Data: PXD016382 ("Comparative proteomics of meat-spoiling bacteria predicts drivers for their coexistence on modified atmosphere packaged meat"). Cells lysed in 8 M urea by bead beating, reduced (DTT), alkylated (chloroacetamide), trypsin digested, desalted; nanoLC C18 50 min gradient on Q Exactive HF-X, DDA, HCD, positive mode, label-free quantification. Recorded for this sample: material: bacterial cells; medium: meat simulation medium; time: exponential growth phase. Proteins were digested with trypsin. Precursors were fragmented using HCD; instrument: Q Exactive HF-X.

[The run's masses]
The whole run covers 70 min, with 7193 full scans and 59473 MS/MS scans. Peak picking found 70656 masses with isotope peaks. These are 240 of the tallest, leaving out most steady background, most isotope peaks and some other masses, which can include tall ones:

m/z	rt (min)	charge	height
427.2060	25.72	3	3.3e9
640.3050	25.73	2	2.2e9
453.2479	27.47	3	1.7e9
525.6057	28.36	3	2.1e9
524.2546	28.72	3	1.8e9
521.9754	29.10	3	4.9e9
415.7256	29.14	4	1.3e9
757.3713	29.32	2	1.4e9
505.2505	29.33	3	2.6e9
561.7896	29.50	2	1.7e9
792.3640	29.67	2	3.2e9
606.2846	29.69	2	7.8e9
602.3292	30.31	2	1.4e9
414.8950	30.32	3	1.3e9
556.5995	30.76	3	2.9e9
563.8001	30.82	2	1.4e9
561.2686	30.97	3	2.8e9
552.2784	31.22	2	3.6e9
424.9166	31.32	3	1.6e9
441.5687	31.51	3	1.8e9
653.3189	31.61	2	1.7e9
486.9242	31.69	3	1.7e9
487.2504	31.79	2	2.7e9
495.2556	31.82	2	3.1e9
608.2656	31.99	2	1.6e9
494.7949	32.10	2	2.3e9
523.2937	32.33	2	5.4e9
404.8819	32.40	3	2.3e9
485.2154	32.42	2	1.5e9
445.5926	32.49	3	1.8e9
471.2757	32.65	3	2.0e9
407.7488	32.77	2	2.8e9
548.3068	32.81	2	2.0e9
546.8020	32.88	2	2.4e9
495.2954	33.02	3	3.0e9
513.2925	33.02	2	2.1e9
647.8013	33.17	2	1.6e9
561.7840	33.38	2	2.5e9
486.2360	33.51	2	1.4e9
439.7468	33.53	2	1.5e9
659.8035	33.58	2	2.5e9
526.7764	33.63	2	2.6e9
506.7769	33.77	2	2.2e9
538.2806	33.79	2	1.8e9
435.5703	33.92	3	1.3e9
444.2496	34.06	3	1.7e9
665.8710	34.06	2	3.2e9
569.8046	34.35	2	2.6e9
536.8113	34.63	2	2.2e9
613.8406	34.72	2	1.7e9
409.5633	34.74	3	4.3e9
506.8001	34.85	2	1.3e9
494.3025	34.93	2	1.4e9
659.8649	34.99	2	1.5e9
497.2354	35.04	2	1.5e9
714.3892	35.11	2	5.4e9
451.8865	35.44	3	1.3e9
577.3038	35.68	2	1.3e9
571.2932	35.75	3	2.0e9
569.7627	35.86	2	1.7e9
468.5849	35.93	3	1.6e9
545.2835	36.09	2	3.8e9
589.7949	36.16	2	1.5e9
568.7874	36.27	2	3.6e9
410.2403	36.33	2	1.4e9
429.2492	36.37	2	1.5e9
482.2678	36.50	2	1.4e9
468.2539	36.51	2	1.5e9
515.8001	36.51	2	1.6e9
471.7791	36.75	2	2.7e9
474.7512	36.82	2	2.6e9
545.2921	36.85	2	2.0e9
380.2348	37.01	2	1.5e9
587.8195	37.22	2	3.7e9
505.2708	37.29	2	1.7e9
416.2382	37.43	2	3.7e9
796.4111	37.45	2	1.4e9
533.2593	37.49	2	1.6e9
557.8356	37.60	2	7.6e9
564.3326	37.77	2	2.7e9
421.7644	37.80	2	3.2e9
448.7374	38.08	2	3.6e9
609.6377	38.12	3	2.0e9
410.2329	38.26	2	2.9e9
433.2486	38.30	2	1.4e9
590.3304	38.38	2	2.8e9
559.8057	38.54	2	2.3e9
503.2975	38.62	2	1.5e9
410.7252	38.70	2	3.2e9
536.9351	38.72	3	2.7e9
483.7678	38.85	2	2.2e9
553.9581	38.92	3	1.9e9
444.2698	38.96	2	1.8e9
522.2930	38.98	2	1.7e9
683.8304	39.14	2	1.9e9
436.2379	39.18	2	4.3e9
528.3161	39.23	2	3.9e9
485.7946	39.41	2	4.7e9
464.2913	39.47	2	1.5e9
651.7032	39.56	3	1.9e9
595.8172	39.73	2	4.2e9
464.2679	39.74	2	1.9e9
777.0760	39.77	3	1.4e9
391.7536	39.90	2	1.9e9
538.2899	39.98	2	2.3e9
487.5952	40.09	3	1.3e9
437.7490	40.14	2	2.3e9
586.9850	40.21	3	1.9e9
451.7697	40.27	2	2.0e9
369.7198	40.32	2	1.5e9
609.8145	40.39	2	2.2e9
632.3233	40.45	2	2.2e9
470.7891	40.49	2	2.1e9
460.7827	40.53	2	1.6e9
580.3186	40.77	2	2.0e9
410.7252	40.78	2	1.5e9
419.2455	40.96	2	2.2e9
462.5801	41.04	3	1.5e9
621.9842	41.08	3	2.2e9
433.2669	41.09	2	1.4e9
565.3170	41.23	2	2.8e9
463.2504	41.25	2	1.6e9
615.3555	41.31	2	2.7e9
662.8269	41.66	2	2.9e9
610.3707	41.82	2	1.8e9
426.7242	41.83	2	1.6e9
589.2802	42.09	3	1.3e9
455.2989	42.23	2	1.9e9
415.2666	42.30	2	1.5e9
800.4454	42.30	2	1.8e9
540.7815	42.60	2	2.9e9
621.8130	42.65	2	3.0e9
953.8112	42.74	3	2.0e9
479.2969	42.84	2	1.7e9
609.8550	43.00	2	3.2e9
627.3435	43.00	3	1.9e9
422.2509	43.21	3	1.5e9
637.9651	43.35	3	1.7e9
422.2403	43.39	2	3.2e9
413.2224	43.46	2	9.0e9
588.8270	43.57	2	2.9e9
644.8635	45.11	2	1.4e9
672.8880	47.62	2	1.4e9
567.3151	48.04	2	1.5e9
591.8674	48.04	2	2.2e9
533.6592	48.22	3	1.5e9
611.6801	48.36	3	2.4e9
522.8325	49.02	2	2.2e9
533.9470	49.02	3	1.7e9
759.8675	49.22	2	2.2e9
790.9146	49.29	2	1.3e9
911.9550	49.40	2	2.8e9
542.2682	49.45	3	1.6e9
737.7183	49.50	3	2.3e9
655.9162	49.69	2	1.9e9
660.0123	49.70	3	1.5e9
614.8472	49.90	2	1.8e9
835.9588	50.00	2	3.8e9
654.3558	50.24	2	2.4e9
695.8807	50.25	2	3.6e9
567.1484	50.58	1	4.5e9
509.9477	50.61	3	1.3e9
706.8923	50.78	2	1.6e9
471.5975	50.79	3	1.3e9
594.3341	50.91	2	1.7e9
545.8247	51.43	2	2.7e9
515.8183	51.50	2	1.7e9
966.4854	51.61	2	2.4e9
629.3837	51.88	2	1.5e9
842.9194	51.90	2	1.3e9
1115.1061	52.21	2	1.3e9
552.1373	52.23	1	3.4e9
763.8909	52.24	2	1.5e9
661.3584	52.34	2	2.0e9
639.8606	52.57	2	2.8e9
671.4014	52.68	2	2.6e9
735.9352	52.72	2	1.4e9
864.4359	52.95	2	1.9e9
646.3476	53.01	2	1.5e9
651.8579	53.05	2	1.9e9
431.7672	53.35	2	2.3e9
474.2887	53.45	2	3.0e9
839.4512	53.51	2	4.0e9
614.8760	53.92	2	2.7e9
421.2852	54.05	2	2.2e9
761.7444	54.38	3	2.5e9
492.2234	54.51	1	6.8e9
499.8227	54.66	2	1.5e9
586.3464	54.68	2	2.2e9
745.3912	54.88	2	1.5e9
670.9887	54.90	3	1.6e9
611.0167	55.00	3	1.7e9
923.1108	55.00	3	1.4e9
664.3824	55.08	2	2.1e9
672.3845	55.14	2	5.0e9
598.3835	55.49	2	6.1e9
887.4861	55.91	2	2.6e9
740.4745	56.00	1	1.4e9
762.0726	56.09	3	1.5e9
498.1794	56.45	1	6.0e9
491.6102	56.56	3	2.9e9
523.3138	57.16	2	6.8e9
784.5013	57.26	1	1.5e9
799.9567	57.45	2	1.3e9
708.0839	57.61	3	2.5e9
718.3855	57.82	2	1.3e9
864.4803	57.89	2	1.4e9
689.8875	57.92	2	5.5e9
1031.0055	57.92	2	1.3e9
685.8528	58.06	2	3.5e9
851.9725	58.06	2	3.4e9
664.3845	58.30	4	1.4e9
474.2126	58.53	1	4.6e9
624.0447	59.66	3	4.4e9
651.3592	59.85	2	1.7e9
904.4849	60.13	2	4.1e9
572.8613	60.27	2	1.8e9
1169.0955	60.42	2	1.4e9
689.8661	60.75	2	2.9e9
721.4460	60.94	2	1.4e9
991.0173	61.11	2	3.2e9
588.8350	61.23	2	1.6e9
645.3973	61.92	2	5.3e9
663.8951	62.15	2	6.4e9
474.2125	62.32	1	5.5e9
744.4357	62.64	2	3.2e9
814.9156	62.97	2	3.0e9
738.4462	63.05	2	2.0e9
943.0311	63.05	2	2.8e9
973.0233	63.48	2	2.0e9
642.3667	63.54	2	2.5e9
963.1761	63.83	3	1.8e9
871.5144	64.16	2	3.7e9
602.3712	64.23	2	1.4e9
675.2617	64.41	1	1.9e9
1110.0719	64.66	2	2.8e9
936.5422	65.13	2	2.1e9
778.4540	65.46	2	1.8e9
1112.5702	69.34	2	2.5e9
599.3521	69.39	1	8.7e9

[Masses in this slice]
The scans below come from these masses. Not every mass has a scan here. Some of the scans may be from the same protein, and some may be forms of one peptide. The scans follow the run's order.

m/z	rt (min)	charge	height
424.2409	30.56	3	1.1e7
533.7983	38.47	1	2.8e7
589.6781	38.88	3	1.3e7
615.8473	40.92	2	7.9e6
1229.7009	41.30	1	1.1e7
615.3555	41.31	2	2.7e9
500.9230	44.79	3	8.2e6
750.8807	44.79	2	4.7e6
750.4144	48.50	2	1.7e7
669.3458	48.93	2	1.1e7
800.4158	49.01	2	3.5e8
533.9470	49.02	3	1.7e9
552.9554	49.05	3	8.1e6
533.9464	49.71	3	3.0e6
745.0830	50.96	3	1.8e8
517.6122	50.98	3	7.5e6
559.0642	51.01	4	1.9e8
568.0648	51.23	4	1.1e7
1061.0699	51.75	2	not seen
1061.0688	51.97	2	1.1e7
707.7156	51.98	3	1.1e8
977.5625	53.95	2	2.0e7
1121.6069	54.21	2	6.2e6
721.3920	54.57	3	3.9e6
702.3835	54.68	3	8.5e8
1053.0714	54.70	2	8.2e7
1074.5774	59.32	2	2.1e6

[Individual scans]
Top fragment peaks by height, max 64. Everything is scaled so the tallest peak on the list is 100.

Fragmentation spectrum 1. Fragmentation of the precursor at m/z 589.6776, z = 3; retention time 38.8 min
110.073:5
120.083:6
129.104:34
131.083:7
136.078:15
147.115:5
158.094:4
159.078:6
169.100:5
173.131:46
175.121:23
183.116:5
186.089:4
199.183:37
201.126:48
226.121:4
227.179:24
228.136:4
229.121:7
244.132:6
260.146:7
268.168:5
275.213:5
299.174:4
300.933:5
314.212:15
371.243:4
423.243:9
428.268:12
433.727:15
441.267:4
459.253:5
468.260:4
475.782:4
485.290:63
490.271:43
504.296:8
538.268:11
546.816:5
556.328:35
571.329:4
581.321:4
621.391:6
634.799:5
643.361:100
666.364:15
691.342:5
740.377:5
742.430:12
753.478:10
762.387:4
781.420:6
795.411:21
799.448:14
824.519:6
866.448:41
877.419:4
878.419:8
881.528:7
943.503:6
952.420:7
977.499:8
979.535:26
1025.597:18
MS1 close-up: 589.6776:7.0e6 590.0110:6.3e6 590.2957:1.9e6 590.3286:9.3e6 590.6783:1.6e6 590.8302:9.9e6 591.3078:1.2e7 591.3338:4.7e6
Assigned peaks:
y1 +R 175.121
y3 +PV 371.243
y4 +G 428.268
y5 +G 485.290
y6 +A 556.328
y7 +S 643.361
y8 +V 742.430
y9 +G 799.448
y11 +GS 943.503
b2 +IL 227.179
b7 753.478
b8 +A 824.519
b9 +G 881.528
b9(2+) 441.267
b11 +SG 1025.597
y1-NH3 158.094
y5-NH3 468.260
b10-H2O(2+) 475.782
b11-H2O(2+) 504.296
a2 199.183
int SA-CO 131.083
int SA 159.078
int PA 169.100
int AGG 186.089
int SGV-H2O 226.121
int VAG 228.136
int SGV 244.132
int MK 260.146
int PAV 268.168
int AVAG 299.174
Match: ILMKPAVAGSGVSAGGPVR
Confidence in the match: very strong
Next best: -

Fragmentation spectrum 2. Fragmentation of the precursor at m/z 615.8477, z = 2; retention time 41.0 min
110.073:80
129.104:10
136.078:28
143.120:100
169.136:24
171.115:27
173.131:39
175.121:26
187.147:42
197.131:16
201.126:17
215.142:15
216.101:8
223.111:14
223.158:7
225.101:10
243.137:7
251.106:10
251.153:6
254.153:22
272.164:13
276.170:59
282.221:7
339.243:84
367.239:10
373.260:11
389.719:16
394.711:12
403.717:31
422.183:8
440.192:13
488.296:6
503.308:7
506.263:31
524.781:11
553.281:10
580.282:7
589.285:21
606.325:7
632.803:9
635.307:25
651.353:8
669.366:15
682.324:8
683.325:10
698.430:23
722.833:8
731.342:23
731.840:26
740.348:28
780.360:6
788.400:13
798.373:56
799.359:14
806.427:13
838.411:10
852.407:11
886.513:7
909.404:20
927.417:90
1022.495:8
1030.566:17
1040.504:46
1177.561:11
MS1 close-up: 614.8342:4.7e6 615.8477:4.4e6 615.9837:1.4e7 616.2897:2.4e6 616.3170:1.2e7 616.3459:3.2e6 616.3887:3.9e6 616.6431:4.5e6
Assigned peaks:
y1 +R 175.121
y3 +VV 373.260
y6 +PIN(deam) 698.430
y8 +ST 886.513
y10 +GS 1030.566
b2 +SL 201.126
a2 173.131
Match: SLGSSTPIN(deam)VVR
Confidence in the match: moderate
Next best: -

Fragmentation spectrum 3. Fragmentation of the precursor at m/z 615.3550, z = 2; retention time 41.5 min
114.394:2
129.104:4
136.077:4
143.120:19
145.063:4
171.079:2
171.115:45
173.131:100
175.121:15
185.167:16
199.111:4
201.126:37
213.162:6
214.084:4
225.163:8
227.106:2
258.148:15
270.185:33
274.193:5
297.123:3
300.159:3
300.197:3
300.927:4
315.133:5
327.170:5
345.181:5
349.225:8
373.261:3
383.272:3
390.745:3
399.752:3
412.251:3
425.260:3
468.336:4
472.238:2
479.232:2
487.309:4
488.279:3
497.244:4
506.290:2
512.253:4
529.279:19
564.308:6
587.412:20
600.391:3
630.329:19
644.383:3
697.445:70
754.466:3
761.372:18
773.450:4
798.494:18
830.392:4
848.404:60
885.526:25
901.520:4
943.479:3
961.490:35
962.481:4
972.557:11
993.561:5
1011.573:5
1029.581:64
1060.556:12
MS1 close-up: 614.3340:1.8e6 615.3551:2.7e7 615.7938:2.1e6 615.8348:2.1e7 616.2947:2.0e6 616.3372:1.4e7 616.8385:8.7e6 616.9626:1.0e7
Assigned peaks:
y1 +R 175.121
y2 +V 274.193
y3 +V 373.261
y4 +N 487.309
y5 +I 600.391
y6 +P 697.445
y6(2+) 349.225
y7 +T 798.494
y7(2+) 399.752
y8 +S 885.526
y9 +S 972.557
y10 +G 1029.581
b2 +SL 201.126
b3 +G 258.148
b4 +S 345.181
y7-H2O(2+) 390.745
y10-H2O 1011.573
y10-H2O(2+) 506.290
b4-H2O 327.170
a2 173.131
int GS 145.063
int TP 199.111
Match: SLGSSTPINVVR
Confidence in the match: very strong
Next best: -
Probably mixed in: AVVLSMTPQER, 2+, precursor 615.83. Ions: b2 171.115, b3 270.185, b4 383.272, y4 529.279, y5 630.329, y6 761.372, y7 848.404, y8 961.490, y9 1060.556

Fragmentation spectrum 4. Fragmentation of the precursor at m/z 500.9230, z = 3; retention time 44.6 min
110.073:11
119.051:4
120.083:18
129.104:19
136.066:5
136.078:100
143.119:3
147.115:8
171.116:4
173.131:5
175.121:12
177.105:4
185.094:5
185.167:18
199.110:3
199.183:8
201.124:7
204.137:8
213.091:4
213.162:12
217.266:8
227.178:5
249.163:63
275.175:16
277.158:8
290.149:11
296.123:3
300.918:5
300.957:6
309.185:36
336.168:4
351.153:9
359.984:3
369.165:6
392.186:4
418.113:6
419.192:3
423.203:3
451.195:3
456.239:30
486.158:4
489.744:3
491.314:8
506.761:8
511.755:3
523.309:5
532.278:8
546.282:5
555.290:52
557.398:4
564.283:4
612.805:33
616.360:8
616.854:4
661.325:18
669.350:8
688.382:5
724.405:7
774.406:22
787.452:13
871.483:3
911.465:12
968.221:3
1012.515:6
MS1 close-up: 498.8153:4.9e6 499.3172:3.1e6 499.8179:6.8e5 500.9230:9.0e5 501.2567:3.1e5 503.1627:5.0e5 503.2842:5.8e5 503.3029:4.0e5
Assigned peaks:
y1 +R 175.121
y2 +D 290.149
y3 +E 419.192
y4 +L 532.278
y5 +E 661.325
y6 +L 774.406
y7 +H 911.465
y7(2+) 456.239
y8 +T 1012.515
y8(2+) 506.761
y9(2+) +P 555.290
y10(2+) +D 612.805
y11(2+) +I 669.350
b2 +YI 277.158
b3 +D 392.186
y9-H2O(2+) 546.282
a2 249.163
int PT-CO 171.116
int DP-CO 185.094
int PT 199.110
int DP 213.091
int PTH 336.168
int DPTH 451.195
Imm-H 110.073
Imm-Y 136.078
Match: YIDPTHLELEDR
Confidence in the match: very strong
Next best: -

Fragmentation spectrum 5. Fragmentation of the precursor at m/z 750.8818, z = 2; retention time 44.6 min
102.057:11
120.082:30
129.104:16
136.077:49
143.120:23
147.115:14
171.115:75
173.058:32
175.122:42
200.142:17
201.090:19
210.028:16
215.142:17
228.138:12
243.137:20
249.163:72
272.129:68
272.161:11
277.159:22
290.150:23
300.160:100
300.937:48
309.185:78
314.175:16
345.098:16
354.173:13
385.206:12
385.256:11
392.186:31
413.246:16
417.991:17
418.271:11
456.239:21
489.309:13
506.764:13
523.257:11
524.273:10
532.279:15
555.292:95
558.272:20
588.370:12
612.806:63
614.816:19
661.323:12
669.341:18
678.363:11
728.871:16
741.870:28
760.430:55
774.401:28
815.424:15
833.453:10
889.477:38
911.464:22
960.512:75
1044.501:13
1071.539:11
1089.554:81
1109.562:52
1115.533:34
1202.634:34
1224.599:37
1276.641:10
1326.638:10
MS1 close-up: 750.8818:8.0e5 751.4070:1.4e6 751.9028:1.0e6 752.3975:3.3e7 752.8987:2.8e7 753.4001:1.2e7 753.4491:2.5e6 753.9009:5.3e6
The same neutral mass as scan 4, in a different charge state and at about the same time. Recurring here: scan 4's y5, y6, y7, y7(2+), y8(2+), y9(2+), y10(2+) and y11(2+).
Assigned peaks:
y1 +R 175.122
y2 +D 290.150
y4 +LE 532.279
y5 +E 661.323
y6 +L 774.401
y7 +H 911.464
y7(2+) 456.239
y8(2+) +T 506.764
y9 +P 1109.562
y9(2+) 555.292
y10 +D 1224.599
y10(2+) 612.806
y11(2+) +I 669.341
b2 +YI 277.159
b3 +D 392.186
b11 1326.638
a2 249.163
precursor-H2O(2+) 741.870
Imm-E 102.057
Imm-Y 136.077
Match: YIDPTHLELEDR
Confidence in the match: very strong
Next best: -

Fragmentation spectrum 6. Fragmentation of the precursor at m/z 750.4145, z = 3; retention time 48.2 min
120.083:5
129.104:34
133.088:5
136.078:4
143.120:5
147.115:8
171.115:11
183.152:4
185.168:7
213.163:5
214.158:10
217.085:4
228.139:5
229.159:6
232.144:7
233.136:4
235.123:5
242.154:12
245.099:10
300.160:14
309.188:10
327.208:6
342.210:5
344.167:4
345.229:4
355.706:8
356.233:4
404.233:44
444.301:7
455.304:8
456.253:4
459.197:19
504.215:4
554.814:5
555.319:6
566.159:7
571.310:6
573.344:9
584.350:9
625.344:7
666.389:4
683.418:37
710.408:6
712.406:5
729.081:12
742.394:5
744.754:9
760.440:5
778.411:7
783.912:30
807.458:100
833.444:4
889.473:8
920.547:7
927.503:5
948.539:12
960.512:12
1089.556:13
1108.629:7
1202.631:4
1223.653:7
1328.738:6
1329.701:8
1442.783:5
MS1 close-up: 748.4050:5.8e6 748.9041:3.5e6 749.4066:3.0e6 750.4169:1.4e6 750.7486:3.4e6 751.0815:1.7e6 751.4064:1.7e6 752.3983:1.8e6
Assigned peaks:
y2 +GR 232.144
y3 +I 345.229
y4 +V 444.301
y5 +E 573.344
y6 +H 710.408
y6(2+) 355.706
y7 +P 807.458
y7(2+) 404.233
y8 +I 920.547
y10 +ST 1108.629
y10(2+) 554.814
y11 +D 1223.653
y14(2+) +PM(ox)V 783.912
y15(2+) +V 833.444
b3 +KNL 356.233
b4 +V 455.304
b5 +E 584.350
b6 +V 683.418
b6(2+) 342.210
b8 +PM(ox) 927.503
b10(2+) +VD 571.310
b12 +ST 1329.701
b13 +I 1442.783
b6-NH3 666.389
precursor-CH4SO(3+) 729.081
int IG-CO 143.120
int IG 171.115
int LV-CO 185.168
int LV 213.163
int NL 228.139
int PH 235.123
int PM(ox) 245.099
int NLV 327.208
int VPM(ox) 344.167
int NLVE 456.253
int PM(ox)VD 459.197
y10(2+) 13C 555.319
Match: KNLVEVPM(ox)VDSTIPHEVIGR
Confidence in the match: very strong
Next best: -

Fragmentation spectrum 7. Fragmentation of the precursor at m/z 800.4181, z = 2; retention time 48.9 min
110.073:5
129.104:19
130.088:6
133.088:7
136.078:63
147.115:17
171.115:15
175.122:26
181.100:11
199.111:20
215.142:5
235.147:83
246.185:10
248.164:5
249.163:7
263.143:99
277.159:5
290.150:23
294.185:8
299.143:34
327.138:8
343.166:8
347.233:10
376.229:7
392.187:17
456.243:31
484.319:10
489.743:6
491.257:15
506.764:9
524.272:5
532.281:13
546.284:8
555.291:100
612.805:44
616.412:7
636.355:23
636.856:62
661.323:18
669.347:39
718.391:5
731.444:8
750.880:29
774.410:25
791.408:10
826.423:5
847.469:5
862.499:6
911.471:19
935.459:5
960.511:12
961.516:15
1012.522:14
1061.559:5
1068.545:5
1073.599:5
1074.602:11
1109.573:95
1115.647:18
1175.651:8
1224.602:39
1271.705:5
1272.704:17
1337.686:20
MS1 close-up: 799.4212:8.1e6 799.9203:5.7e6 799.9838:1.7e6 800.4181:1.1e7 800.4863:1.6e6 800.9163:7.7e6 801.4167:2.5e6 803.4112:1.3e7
Relative to scan 5, the neutral mass is about 99.07 Da heavier. Recurring here: scan 5's y7, y7(2+), y8(2+), y9, y9(2+), y10, y10(2+) and y11(2+). Shifted by that mass: that scan's b2 to 376.229 (b3 here), b3 to 491.257 (b4 here).
Assigned peaks:
y1 +R 175.122
y2 +D 290.150
y4 +LE 532.281
y5 +E 661.323
y6 +L 774.410
y7 +H 911.471
y7(2+) 456.243
y8 +T 1012.522
y8(2+) 506.764
y9 +P 1109.573
y9(2+) 555.291
y10 +D 1224.602
y10(2+) 612.805
y11 +I 1337.686
y11(2+) 669.347
y12(2+) +Y 750.880
b2 +VY 263.143
b3 +I 376.229
b4 +D 491.257
b7 +PTH 826.423
b9 +LE 1068.545
y9-H2O(2+) 546.284
a2 235.147
precursor-H2O(2+) 791.408
int PT-CO 171.115
int PT-H2O 181.100
int PT 199.111
int YI-CO 249.163
int YI 277.159
int YID 392.187
Imm-H 110.073
Imm-Y 136.078
Match: VYIDPTHLELEDR
Confidence in the match: very strong
Next best: -

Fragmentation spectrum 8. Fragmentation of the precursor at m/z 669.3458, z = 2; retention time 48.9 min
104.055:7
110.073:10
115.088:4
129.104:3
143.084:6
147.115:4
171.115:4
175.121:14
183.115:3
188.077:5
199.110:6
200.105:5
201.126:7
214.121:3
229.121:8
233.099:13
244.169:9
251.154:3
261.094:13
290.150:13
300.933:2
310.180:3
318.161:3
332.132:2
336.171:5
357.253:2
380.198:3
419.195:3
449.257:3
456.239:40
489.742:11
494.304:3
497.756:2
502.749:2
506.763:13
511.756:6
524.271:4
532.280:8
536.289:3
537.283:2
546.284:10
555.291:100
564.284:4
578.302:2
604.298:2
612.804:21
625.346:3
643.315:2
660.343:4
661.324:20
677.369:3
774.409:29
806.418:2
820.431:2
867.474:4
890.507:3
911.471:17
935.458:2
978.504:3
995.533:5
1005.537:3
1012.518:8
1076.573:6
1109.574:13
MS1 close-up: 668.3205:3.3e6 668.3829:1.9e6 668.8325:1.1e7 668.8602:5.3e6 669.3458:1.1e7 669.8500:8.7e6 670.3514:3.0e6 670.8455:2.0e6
Compared with scan 4, this peptide measures about 163.07 Da lighter. Shared peaks include scan 4's y5, y6, y7, y7(2+), y8, y8(2+), y9(2+) and y10(2+). Shifted by that mass: scan 4's b3 to 229.121 (b2 here).
Assigned peaks:
y1 +R 175.121
y2 +D 290.150
y3 +E 419.195
y4 +L 532.280
y5 +E 661.324
y6 +L 774.409
y7 +H 911.471
y7(2+) 456.239
y8 +T 1012.518
y8(2+) 506.763
y9 +P 1109.574
y9(2+) 555.291
y10(2+) +D 612.804
b2 +ID 229.121
b5 +PTH 564.284
b6 +L 677.369
b7 +E 806.418
y5-H2O 643.315
y8-H2O(2+) 497.756
y9-H2O(2+) 546.284
a2 201.126
a5 536.289
precursor-H2O(2+) 660.343
int PT-CO 171.115
int PT 199.110
int HL 251.154
int PTH-H2O 318.161
int PTH 336.171
int HLE 380.198
int PTHL 449.257
int PTHLE 578.302
Imm-H 110.073
Match: IDPTHLELEDR
Confidence in the match: very strong
Next best: -

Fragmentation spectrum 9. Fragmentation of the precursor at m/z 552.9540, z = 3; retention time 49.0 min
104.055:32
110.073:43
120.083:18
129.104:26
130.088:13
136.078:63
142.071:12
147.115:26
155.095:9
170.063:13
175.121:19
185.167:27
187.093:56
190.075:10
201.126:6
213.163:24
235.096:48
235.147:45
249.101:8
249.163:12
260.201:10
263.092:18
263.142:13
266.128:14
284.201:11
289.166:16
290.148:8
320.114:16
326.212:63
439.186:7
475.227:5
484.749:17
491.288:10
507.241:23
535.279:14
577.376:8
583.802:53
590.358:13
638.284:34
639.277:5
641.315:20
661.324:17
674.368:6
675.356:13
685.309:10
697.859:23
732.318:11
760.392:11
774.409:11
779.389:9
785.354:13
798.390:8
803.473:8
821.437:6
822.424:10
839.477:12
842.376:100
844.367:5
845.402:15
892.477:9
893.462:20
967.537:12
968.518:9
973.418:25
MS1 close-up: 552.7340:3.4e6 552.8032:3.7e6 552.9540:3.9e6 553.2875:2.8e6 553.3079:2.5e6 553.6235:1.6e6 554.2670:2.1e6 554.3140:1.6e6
Compared with scan 7, this peptide measures about 57.02 Da heavier. The peaks in common include scan 7's b2, y1, y2, y5 and y6. Shifted by that mass, divided by the ion's charge: scan 7's y7(2+) to 484.749, y8(2+) to 535.279, y9(2+) to 583.802, y10(2+) to 641.315, y11(2+) to 697.859.
Assigned peaks:
y1 +R 175.121
y2 +D 290.148
y5 +ELE 661.324
y6 +L 774.409
y7(2+) +H(cam) 484.749
y8(2+) +T 535.279
y9(2+) +P 583.802
y10(2+) +D 641.315
y11(2+) +I 697.859
y12(2+) +Y 779.389
b2 +VY 263.142
b11-H2O(2+) 675.356
a2 235.147
Imm-H 110.073
Imm-Y 136.078
Match: VYIDPTH(cam)LELEDR
Confidence in the match: strong
Next best: -

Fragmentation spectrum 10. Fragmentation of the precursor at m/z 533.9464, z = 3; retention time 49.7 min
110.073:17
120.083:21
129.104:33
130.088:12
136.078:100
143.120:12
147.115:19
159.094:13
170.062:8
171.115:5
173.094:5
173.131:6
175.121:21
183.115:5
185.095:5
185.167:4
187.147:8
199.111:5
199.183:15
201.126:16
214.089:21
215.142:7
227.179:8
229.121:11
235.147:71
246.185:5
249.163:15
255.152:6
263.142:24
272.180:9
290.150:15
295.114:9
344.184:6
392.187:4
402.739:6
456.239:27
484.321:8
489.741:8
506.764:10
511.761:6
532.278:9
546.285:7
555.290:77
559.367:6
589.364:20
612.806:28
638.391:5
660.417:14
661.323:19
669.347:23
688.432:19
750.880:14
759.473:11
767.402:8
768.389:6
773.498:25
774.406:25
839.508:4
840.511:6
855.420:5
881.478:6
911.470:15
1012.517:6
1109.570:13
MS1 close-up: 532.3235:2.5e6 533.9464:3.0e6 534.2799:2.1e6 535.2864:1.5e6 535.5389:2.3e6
Same neutral mass as scan 7, in a different charge state. Recurring here: scan 7's y7(2+), y8, y8(2+), y9, y9(2+), y10(2+), y11(2+) and y12(2+).
Assigned peaks:
y1 +R 175.121
y2 +D 290.150
y4 +LE 532.278
y5 +E 661.323
y6 +L 774.406
y7 +H 911.470
y7(2+) 456.239
y8 +T 1012.517
y8(2+) 506.764
y9 +P 1109.570
y9(2+) 555.290
y10(2+) +D 612.806
y11(2+) +I 669.347
y12(2+) +Y 750.880
b2 +VY 263.142
y9-H2O(2+) 546.285
a2 235.147
int PT-CO 171.115
int PT 199.111
int ID-CO 201.126
int ID 229.121
int YID 392.187
Imm-H 110.073
Imm-Y 136.078
Match: VYIDPTHLELEDR
Confidence in the match: very strong
Next best: -

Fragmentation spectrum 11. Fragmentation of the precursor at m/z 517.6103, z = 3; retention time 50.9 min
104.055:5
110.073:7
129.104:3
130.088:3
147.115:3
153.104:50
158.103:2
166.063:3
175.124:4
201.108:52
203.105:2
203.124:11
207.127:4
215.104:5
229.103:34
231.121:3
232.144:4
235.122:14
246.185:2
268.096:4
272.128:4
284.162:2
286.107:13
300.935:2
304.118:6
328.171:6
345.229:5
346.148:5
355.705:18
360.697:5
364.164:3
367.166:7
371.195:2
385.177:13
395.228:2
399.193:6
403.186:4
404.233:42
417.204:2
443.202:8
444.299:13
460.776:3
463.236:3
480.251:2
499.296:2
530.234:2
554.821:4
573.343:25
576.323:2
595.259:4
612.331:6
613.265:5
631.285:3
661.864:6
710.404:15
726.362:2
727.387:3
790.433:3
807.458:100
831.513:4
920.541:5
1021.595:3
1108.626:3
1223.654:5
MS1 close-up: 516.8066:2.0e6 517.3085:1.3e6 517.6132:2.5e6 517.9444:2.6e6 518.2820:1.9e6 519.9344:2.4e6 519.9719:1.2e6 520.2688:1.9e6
Compared with scan 6, the neutral mass is about 698.41 Da lighter. Recurring here: that scan's y6, y6(2+), y7, y7(2+), y8, y10, y10(2+) and y11. Moved by the same mass: scan 6's b12 to 631.285 (b6 here).
Assigned peaks:
y1 +R 175.124
y2 +G 232.144
y3 +I 345.229
y4 +V 444.299
y5 +E 573.343
y6 +H 710.404
y6(2+) 355.705
y7 +P 807.458
y7(2+) 404.233
y8 +I 920.541
y8(2+) 460.776
y9 +T 1021.595
y10 +S 1108.626
y10(2+) 554.821
y11 +D 1223.654
y11(2+) 612.331
y12(2+) +V 661.864
y13(2+) +M 727.387
b2 +PM 229.103
b3 +V 328.171
b4 +D 443.202
b5 +S 530.234
b6 +T 631.285
y7-NH3 790.433
y7-H2O(2+) 395.228
b7-H2O 726.362
a2 201.108
int MV-CO 203.124
int PH-CO 207.127
int VD 215.104
int MV 231.121
int PH 235.122
int DST-H2O 286.107
int DST 304.118
int MVD 346.148
int PHE 364.164
int VDST 403.186
int DSTI 417.204
int PHEV 463.236
int PHEVI 576.323
Imm-M 104.055
Imm-H 110.073
Match: PMVDSTIPHEVIGR
Confidence in the match: very strong
Next best: -

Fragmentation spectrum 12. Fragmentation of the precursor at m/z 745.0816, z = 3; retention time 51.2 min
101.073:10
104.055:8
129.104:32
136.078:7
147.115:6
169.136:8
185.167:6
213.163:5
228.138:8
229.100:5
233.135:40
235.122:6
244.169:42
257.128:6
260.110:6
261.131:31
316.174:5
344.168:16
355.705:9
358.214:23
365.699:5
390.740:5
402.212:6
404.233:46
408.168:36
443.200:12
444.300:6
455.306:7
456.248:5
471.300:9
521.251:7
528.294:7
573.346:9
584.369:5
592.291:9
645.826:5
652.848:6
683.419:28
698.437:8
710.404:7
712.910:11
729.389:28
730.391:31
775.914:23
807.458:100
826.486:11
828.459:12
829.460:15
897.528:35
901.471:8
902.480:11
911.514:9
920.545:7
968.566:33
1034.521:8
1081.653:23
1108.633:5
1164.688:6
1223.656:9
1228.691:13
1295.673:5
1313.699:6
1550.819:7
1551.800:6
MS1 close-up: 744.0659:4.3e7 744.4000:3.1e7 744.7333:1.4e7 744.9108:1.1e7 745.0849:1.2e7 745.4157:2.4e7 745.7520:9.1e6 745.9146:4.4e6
Compared with scan 6, the neutral mass is about 16.00 Da lighter. Recurring here: that scan's y5, y6, y6(2+), y7, y7(2+), y8, y10 and y11. Moved by the same mass, divided by the ion's charge: that scan's b8 to 911.514, b12 to 1313.699, y14(2+) to 775.914.
Assigned peaks:
y4 444.300
y5 +E 573.346
y6 +H 710.404
y6(2+) 355.705
y7 +P 807.458
y7(2+) 404.233
y8 +I 920.545
y10 +ST 1108.633
y11 +D 1223.656
y14 +PMV 1550.819
y14(2+) 775.914
b4 455.306
b6 +EV 683.419
b7(2+) +P 390.740
b8 +M 911.514
b12 1313.699
b12-H2O 1295.673
int PMVD 443.200
Imm-M 104.055
Match: KNLVEVPMVDSTIPHEVIGR
Confidence in the match: very strong
Next best: -

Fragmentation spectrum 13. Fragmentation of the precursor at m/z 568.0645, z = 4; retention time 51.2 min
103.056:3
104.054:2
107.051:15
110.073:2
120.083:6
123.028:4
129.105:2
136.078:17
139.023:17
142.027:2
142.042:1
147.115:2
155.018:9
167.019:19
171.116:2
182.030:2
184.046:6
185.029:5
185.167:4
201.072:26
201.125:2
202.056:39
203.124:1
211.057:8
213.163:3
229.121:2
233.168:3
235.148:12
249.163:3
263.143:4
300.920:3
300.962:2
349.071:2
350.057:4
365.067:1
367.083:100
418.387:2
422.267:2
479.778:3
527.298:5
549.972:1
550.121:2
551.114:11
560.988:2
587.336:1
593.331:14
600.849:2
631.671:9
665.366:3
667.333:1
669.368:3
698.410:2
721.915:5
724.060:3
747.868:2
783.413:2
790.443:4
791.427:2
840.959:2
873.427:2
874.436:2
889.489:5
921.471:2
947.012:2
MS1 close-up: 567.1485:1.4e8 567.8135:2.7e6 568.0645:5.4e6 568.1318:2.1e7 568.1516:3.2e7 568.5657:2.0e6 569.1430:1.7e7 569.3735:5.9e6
Assigned peaks:
y7(2+) 422.267
y8(2+) +D 479.778
y10(2+) +LE 600.849
y11(2+) +E 665.366
y12(2+) +L 721.915
y13(2+) +H 790.443
y13(3+) 527.298
y14(2+) +T 840.959
y14(3+) 560.988
y15(2+) +P 889.489
y15(3+) 593.331
y16(2+) +D 947.012
y16(3+) 631.671
y17(3+) +I 669.368
b2 +VY 263.143
b8-H2O 921.471
a2 235.148
Imm-H 110.073
Imm-Y 136.078
Match: VYIDPTHLELEDRVVSINR as its M+1 isotope
Confidence in the match: very strong
Next best: -

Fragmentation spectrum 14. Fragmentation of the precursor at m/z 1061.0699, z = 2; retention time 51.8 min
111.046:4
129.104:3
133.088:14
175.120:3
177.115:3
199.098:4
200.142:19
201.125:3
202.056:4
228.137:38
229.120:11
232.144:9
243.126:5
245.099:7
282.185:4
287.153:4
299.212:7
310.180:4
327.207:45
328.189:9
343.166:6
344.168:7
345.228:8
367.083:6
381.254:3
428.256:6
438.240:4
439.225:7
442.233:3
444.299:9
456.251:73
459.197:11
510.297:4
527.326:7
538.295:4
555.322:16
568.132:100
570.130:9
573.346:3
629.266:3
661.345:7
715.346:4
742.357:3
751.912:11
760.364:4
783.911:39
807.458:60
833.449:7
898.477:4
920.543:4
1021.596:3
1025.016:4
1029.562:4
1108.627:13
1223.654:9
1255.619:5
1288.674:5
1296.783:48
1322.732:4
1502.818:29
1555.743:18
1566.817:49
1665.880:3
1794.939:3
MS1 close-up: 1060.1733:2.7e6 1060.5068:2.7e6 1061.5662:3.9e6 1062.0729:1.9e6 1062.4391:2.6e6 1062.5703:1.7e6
Compared with scan 6, the neutral mass is about 128.10 Da lighter. Shared peaks include that scan's y4, y5, y7, y8, y10, y11, y14(2+) and y15(2+). Shifted by that mass: that scan's b3 to 228.137 (b2 here), b4 to 327.207 (b3 here), b5 to 456.251 (b4 here), b6 to 555.322 (b5 here).
Assigned peaks:
y1 +R 175.120
y2 +G 232.144
y3 +I 345.228
y4 +V 444.299
y5 +E 573.346
y7 +PH 807.458
y8 +I 920.543
y9 +T 1021.596
y10 +S 1108.627
y11 +D 1223.654
y12 +V 1322.732
y14 +PM(ox) 1566.817
y14(2+) 783.911
y15 +V 1665.880
y15(2+) 833.449
y16 +E 1794.939
b2 +NL 228.137
b3 +V 327.207
b4 +E 456.251
b5 +V 555.322
b8 +PM(ox)V 898.477
y14-CH4SO 1502.818
y14-CH4SO(2+) 751.912
b3-NH3 310.180
b4-H2O 438.240
b4-NH3 439.225
b5-NH3 538.295
a2 200.142
a3 299.212
a4 428.256
a5 527.326
int VE-CO 201.125
int VE 229.120
int PM(ox) 245.099
int VEV 328.189
int VPM(ox) 344.168
int PM(ox)VD 459.197
Match: NLVEVPM(ox)VDSTIPHEVIGR
Confidence in the match: very strong
Next best: -

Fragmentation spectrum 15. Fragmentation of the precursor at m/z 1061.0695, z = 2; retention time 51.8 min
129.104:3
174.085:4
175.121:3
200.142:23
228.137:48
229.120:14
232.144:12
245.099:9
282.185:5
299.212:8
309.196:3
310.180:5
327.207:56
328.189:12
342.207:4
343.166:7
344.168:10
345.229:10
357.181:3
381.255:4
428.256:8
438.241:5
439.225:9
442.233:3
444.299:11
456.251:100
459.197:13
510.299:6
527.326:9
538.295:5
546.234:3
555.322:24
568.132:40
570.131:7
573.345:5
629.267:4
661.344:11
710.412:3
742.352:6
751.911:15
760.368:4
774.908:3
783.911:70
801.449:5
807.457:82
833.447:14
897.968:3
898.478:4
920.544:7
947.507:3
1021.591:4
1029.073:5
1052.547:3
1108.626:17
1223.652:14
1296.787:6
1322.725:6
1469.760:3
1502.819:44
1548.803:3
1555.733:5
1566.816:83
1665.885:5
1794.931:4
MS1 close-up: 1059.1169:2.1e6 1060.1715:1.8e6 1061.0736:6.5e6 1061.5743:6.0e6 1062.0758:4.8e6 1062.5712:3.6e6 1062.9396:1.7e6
The same precursor as scan 14 and at about the same time. The peaks in common include scan 14's y10, y11, y12, y14, y14(2+), y15, y15(2+) and y16.
Assigned peaks:
y1 +R 175.121
y2 +G 232.144
y3 +I 345.229
y4 +V 444.299
y5 +E 573.345
y7 +PH 807.457
y8 +I 920.544
y9 +T 1021.591
y10 +S 1108.626
y11 +D 1223.652
y12 +V 1322.725
y13 +M(ox) 1469.760
y14 +P 1566.816
y14(2+) 783.911
y15 +V 1665.885
y15(2+) 833.447
y16 +E 1794.931
y16(2+) 897.968
y17(2+) +V 947.507
b2 +NL 228.137
b3 +V 327.207
b4 +E 456.251
b5 +V 555.322
b8 +PM(ox)V 898.478
b14 1548.803
y14-CH4SO 1502.819
y14-CH4SO(2+) 751.911
y14-H2O(2+) 774.908
y15-CH4SO(2+) 801.449
b3-H2O 309.196
b3-NH3 310.180
b4-H2O 438.241
b4-NH3 439.225
b5-NH3 538.295
a2 200.142
a3 299.212
a4 428.256
a5 527.326
precursor-CH4SO(2+) 1029.073
precursor-NH3(2+) 1052.547
int VE 229.120
int PM(ox) 245.099
int VEV 328.189
int LVE 342.207
int VPM(ox) 344.168
int PM(ox)VD 459.197
int PM(ox)VDS 546.234
Match: NLVEVPM(ox)VDSTIPHEVIGR
Confidence in the match: very strong
Next best: -

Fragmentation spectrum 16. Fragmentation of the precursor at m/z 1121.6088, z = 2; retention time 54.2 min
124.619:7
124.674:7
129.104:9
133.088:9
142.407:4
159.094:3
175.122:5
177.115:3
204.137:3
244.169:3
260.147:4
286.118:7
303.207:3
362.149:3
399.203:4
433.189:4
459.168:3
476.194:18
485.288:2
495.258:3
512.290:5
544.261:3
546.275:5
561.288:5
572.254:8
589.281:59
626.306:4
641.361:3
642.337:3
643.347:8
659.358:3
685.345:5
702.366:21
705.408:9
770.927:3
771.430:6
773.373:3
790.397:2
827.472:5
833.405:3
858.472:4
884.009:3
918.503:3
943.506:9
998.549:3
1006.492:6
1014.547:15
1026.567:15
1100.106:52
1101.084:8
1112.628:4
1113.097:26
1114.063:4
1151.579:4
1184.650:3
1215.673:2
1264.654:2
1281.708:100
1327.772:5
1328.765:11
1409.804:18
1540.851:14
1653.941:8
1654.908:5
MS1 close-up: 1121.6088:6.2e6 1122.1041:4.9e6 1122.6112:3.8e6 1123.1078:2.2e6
Against scan 1, the neutral mass is about 475.19 Da heavier. The peaks in common include scan 1's y1, y5 and y11. Shifted by that mass: that scan's b2 to 702.366 (b7 here).
Assigned peaks:
y1 +R 175.122
y5 485.288
y11 943.506
y12 +A 1014.547
y14 +AV 1184.650
y15 +P 1281.708
y15(2+) 641.361
y16 +K 1409.804
y16(2+) 705.408
y17 +M 1540.851
y17(2+) 770.927
y18 +L 1653.941
y18(2+) 827.472
y19(2+) +I 884.009
y23(2+) 1026.567
b4 362.149
b5 +N 476.194
b6 +I 589.281
b7 +L 702.366
b8 +M 833.405
b5-NH3 459.168
b6-NH3 572.254
b7-NH3 685.345
a6 561.288
precursor-NH3(2+) 1113.097
int MK 260.147
int GGGN 286.118
Match: (carb)-FGGGNILMKPAVAGSGVSAGGPVR
Confidence in the match: strong
Next best: -

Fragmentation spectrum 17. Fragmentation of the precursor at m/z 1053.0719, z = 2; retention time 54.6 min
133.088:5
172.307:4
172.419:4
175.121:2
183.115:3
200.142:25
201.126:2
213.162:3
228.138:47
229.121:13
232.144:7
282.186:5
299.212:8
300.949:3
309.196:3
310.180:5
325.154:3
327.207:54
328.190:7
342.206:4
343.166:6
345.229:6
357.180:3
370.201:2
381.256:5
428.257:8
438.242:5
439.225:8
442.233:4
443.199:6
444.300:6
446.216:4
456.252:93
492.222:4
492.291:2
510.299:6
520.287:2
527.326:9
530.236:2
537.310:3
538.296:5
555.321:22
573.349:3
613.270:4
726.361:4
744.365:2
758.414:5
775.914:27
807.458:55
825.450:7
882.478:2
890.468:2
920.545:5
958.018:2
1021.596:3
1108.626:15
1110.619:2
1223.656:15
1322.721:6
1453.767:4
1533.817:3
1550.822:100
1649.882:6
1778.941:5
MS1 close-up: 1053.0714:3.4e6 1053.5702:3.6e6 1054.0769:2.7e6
Relative to scan 15, the neutral mass is about 16.00 Da lighter. Shared peaks include that scan's y4, y5, y7, y8, y9, y10, y11 and y12. Moved by the same mass, divided by the ion's charge: that scan's y13 to 1453.767, y14 to 1550.822, y14(2+) to 775.914, y15 to 1649.882, y15(2+) to 825.450.
Assigned peaks:
y1 +R 175.121
y2 +G 232.144
y3 +I 345.229
y4 +V 444.300
y5 +E 573.349
y7 +PH 807.458
y8 +I 920.545
y9 +T 1021.596
y10 +S 1108.626
y11 +D 1223.656
y12 +V 1322.721
y13 +M 1453.767
y14 +P 1550.822
y14(2+) 775.914
y15 +V 1649.882
y15(2+) 825.450
y16 +E 1778.941
b2 +NL 228.138
b3 +V 327.207
b4 +E 456.252
b5 +V 555.321
b3-H2O 309.196
b3-NH3 310.180
b4-H2O 438.242
b4-NH3 439.225
b5-H2O 537.310
b5-NH3 538.296
a2 200.142
a3 299.212
a4 428.257
a5 527.326
int VE-CO 201.126
int LV 213.162
int VE 229.121
int VEV 328.190
int LVE 342.206
int PMVD 443.199
int PMVDS 530.236
Match: NLVEVPMVDSTIPHEVIGR
Confidence in the match: very strong
Next best: -

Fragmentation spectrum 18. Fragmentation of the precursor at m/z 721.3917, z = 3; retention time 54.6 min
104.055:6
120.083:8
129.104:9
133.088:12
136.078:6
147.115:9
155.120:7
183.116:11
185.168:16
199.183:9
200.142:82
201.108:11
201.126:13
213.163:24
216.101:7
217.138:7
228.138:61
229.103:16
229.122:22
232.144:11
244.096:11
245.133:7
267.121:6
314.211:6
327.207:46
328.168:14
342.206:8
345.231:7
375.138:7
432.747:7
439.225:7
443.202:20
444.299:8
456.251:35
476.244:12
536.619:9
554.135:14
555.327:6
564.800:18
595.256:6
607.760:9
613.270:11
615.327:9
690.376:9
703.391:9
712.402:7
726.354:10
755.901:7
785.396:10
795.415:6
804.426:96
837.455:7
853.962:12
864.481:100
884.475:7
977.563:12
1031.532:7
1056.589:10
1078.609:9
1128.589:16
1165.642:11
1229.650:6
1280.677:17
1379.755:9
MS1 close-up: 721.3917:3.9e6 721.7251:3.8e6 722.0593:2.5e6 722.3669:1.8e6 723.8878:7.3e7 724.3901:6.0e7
Relative to scan 17, this peptide measures about 57.02 Da heavier. Recurring here: scan 17's b2, b3, b4, y2, y3 and y4. Moved by the same mass: scan 17's y7 to 864.481, y8 to 977.563, y9 to 1078.609, y10 to 1165.642, y11 to 1280.677.
Assigned peaks:
y2 +GR 232.144
y3 +I 345.231
y4 +V 444.299
y7 +PH(cam)E 864.481
y7(2+) 432.747
y8 +I 977.563
y9 +T 1078.609
y10 +S 1165.642
y11 +D 1280.677
y12 +V 1379.755
y12(2+) 690.376
y13(2+) +M 755.901
y14(2+) +P 804.426
y15(2+) +V 853.962
b2 +NL 228.138
b3 +V 327.207
b4 +E 456.251
b14(2+) 795.415
y5-H2O 555.327
b4-NH3 439.225
a2 200.142
int LV-CO 185.168
int PM-CO 201.108
int VE-CO 201.126
int LV 213.163
int PM 229.103
int VE 229.122
int LVE 342.206
int PMVD 443.202
Imm-M 104.055
Match: NLVEVPMVDSTIPH(cam)EVIGR
Confidence in the match: moderate
Next best: -

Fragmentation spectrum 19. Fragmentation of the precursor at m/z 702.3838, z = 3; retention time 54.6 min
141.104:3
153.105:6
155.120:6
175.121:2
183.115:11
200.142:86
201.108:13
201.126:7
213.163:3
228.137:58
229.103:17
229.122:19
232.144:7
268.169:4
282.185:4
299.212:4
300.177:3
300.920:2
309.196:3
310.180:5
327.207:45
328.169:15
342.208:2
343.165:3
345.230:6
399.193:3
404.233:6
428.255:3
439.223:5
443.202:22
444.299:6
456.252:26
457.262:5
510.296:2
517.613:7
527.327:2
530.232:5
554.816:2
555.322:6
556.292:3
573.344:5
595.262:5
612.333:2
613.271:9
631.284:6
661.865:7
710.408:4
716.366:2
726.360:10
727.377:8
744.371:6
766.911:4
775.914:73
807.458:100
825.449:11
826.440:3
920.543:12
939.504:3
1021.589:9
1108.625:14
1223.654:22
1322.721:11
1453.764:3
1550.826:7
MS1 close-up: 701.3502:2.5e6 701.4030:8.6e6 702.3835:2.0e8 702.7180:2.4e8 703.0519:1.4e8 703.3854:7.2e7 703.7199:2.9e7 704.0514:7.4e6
The same neutral mass as scan 17, at another charge and at about the same time. Shared peaks include scan 17's y9, y10, y11, y12, y13, y14, y14(2+) and y15(2+).
Assigned peaks:
y1 +R 175.121
y2 +G 232.144
y3 +I 345.230
y4 +V 444.299
y5 +E 573.344
y6 +H 710.408
y7 +P 807.458
y7(2+) 404.233
y8 +I 920.543
y9 +T 1021.589
y10 +S 1108.625
y10(2+) 554.816
y11 +D 1223.654
y11(2+) 612.333
y12 +V 1322.721
y12(2+) 661.865
y13 +M 1453.764
y14 +P 1550.826
y14(2+) 775.914
y15(2+) +V 825.449
y17(2+) +VE 939.504
b2 +NL 228.137
b3 +V 327.207
b4 +E 456.252
b5 +V 555.322
y14-H2O(2+) 766.911
b3-H2O 309.196
b3-NH3 310.180
b4-NH3 439.223
a2 200.142
a3 299.212
a4 428.255
a5 527.327
int PM-CO 201.108
int VE-CO 201.126
int LV 213.163
int PM 229.103
int VE 229.122
int LVE 342.208
int PMVD 443.202
int PMVDS 530.232
int PMVDST 631.284
Match: NLVEVPMVDSTIPHEVIGR
Confidence in the match: very strong
Next best: -

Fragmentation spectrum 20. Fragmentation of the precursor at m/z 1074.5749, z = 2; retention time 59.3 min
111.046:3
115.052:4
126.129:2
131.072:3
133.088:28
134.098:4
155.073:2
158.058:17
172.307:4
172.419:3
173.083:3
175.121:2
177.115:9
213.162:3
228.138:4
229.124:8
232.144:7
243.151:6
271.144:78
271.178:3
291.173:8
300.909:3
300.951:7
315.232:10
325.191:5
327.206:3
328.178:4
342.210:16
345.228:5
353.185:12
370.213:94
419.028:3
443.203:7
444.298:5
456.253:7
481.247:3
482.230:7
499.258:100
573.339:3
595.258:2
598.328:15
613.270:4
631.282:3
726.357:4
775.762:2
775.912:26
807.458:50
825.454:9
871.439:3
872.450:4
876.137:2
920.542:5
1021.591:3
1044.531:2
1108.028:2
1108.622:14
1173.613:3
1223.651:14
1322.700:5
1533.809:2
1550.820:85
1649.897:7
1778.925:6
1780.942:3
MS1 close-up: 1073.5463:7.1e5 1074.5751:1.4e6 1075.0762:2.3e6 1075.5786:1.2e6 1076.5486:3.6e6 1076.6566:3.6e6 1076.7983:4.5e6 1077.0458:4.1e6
Relative to scan 19, this peptide measures about 43.01 Da heavier. Shared peaks include scan 19's y7, y8, y9, y10, y11, y14, y14(2+) and y15(2+). Shifted by that mass: that scan's b2 to 271.144, b3 to 370.213, b4 to 499.258, b5 to 598.328.
Assigned peaks:
y1 +R 175.121
y2 +G 232.144
y3 +I 345.228
y4 +V 444.298
y5 +E 573.339
y7 +PH 807.458
y8 +I 920.542
y9 +T 1021.591
y10 +S 1108.622
y11 +D 1223.651
y14 +PMV 1550.820
y14(2+) 775.912
y15 +V 1649.897
y15(2+) 825.454
y16 +E 1778.925
b1 +(carb)-N 158.058
b2 +L 271.144
b3 +V 370.213
b4 +E 499.258
b5 +V 598.328
b3-NH3 353.185
b4-H2O 481.247
b4-NH3 482.230
a2 243.151
int LV 213.162
int PMVD 443.203
int PMVDST 631.282
Match: (carb)-NLVEVPMVDSTIPHEVIGR
Confidence in the match: strong
Next best: -

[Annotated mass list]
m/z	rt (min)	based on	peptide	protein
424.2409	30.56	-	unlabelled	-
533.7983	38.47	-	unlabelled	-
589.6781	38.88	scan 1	ILMKPAVAGSGVSAGGPVR	rpsE
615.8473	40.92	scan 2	SLGSSTPIN(deam)VVR (uncertain)	rpsE, if the peptide is right
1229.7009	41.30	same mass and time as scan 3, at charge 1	SLGSSTPINVVR	rpsE
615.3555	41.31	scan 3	SLGSSTPINVVR	rpsE
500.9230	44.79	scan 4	YIDPTHLELEDR	rpsE
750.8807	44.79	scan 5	YIDPTHLELEDR	rpsE
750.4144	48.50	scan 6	KNLVEVPM(ox)VDSTIPHEVIGR	rpsE
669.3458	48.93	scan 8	IDPTHLELEDR	rpsE
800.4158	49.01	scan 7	VYIDPTHLELEDR	rpsE
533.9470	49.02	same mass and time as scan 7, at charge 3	VYIDPTHLELEDR	rpsE
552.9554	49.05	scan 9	VYIDPTH(cam)LELEDR	rpsE
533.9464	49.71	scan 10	VYIDPTHLELEDR	rpsE
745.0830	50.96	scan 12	KNLVEVPMVDSTIPHEVIGR	rpsE
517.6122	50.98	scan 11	PMVDSTIPHEVIGR	rpsE
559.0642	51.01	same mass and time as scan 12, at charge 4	KNLVEVPMVDSTIPHEVIGR	rpsE
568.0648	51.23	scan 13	VYIDPTHLELEDRVVSINR as its M+1 isotope	rpsE
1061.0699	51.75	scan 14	NLVEVPM(ox)VDSTIPHEVIGR	rpsE
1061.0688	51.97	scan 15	NLVEVPM(ox)VDSTIPHEVIGR	rpsE
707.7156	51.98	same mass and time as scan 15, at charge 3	NLVEVPM(ox)VDSTIPHEVIGR	rpsE
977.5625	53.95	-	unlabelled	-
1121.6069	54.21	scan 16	(carb)-FGGGNILMKPAVAGSGVSAGGPVR	rpsE
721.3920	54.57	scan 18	NLVEVPMVDSTIPH(cam)EVIGR (uncertain)	rpsE, if the peptide is right
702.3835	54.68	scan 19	NLVEVPMVDSTIPHEVIGR	rpsE
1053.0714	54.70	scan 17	NLVEVPMVDSTIPHEVIGR	rpsE
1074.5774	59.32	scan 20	(carb)-NLVEVPMVDSTIPHEVIGR	rpsE

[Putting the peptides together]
- Scans 1, 3, 4, 5, 6, 7, 8, 9, 10, 11, 12, 13, 14, 15, 16, 17, 19 and 20: 10 peptides of Small ribosomal subunit protein uS5 (rpsE, A0A2R7ZUI9). These scans cover residues 2-20, 69-112 and 127-138 of its 166 residues. Scans 2 and 18 may belong here too.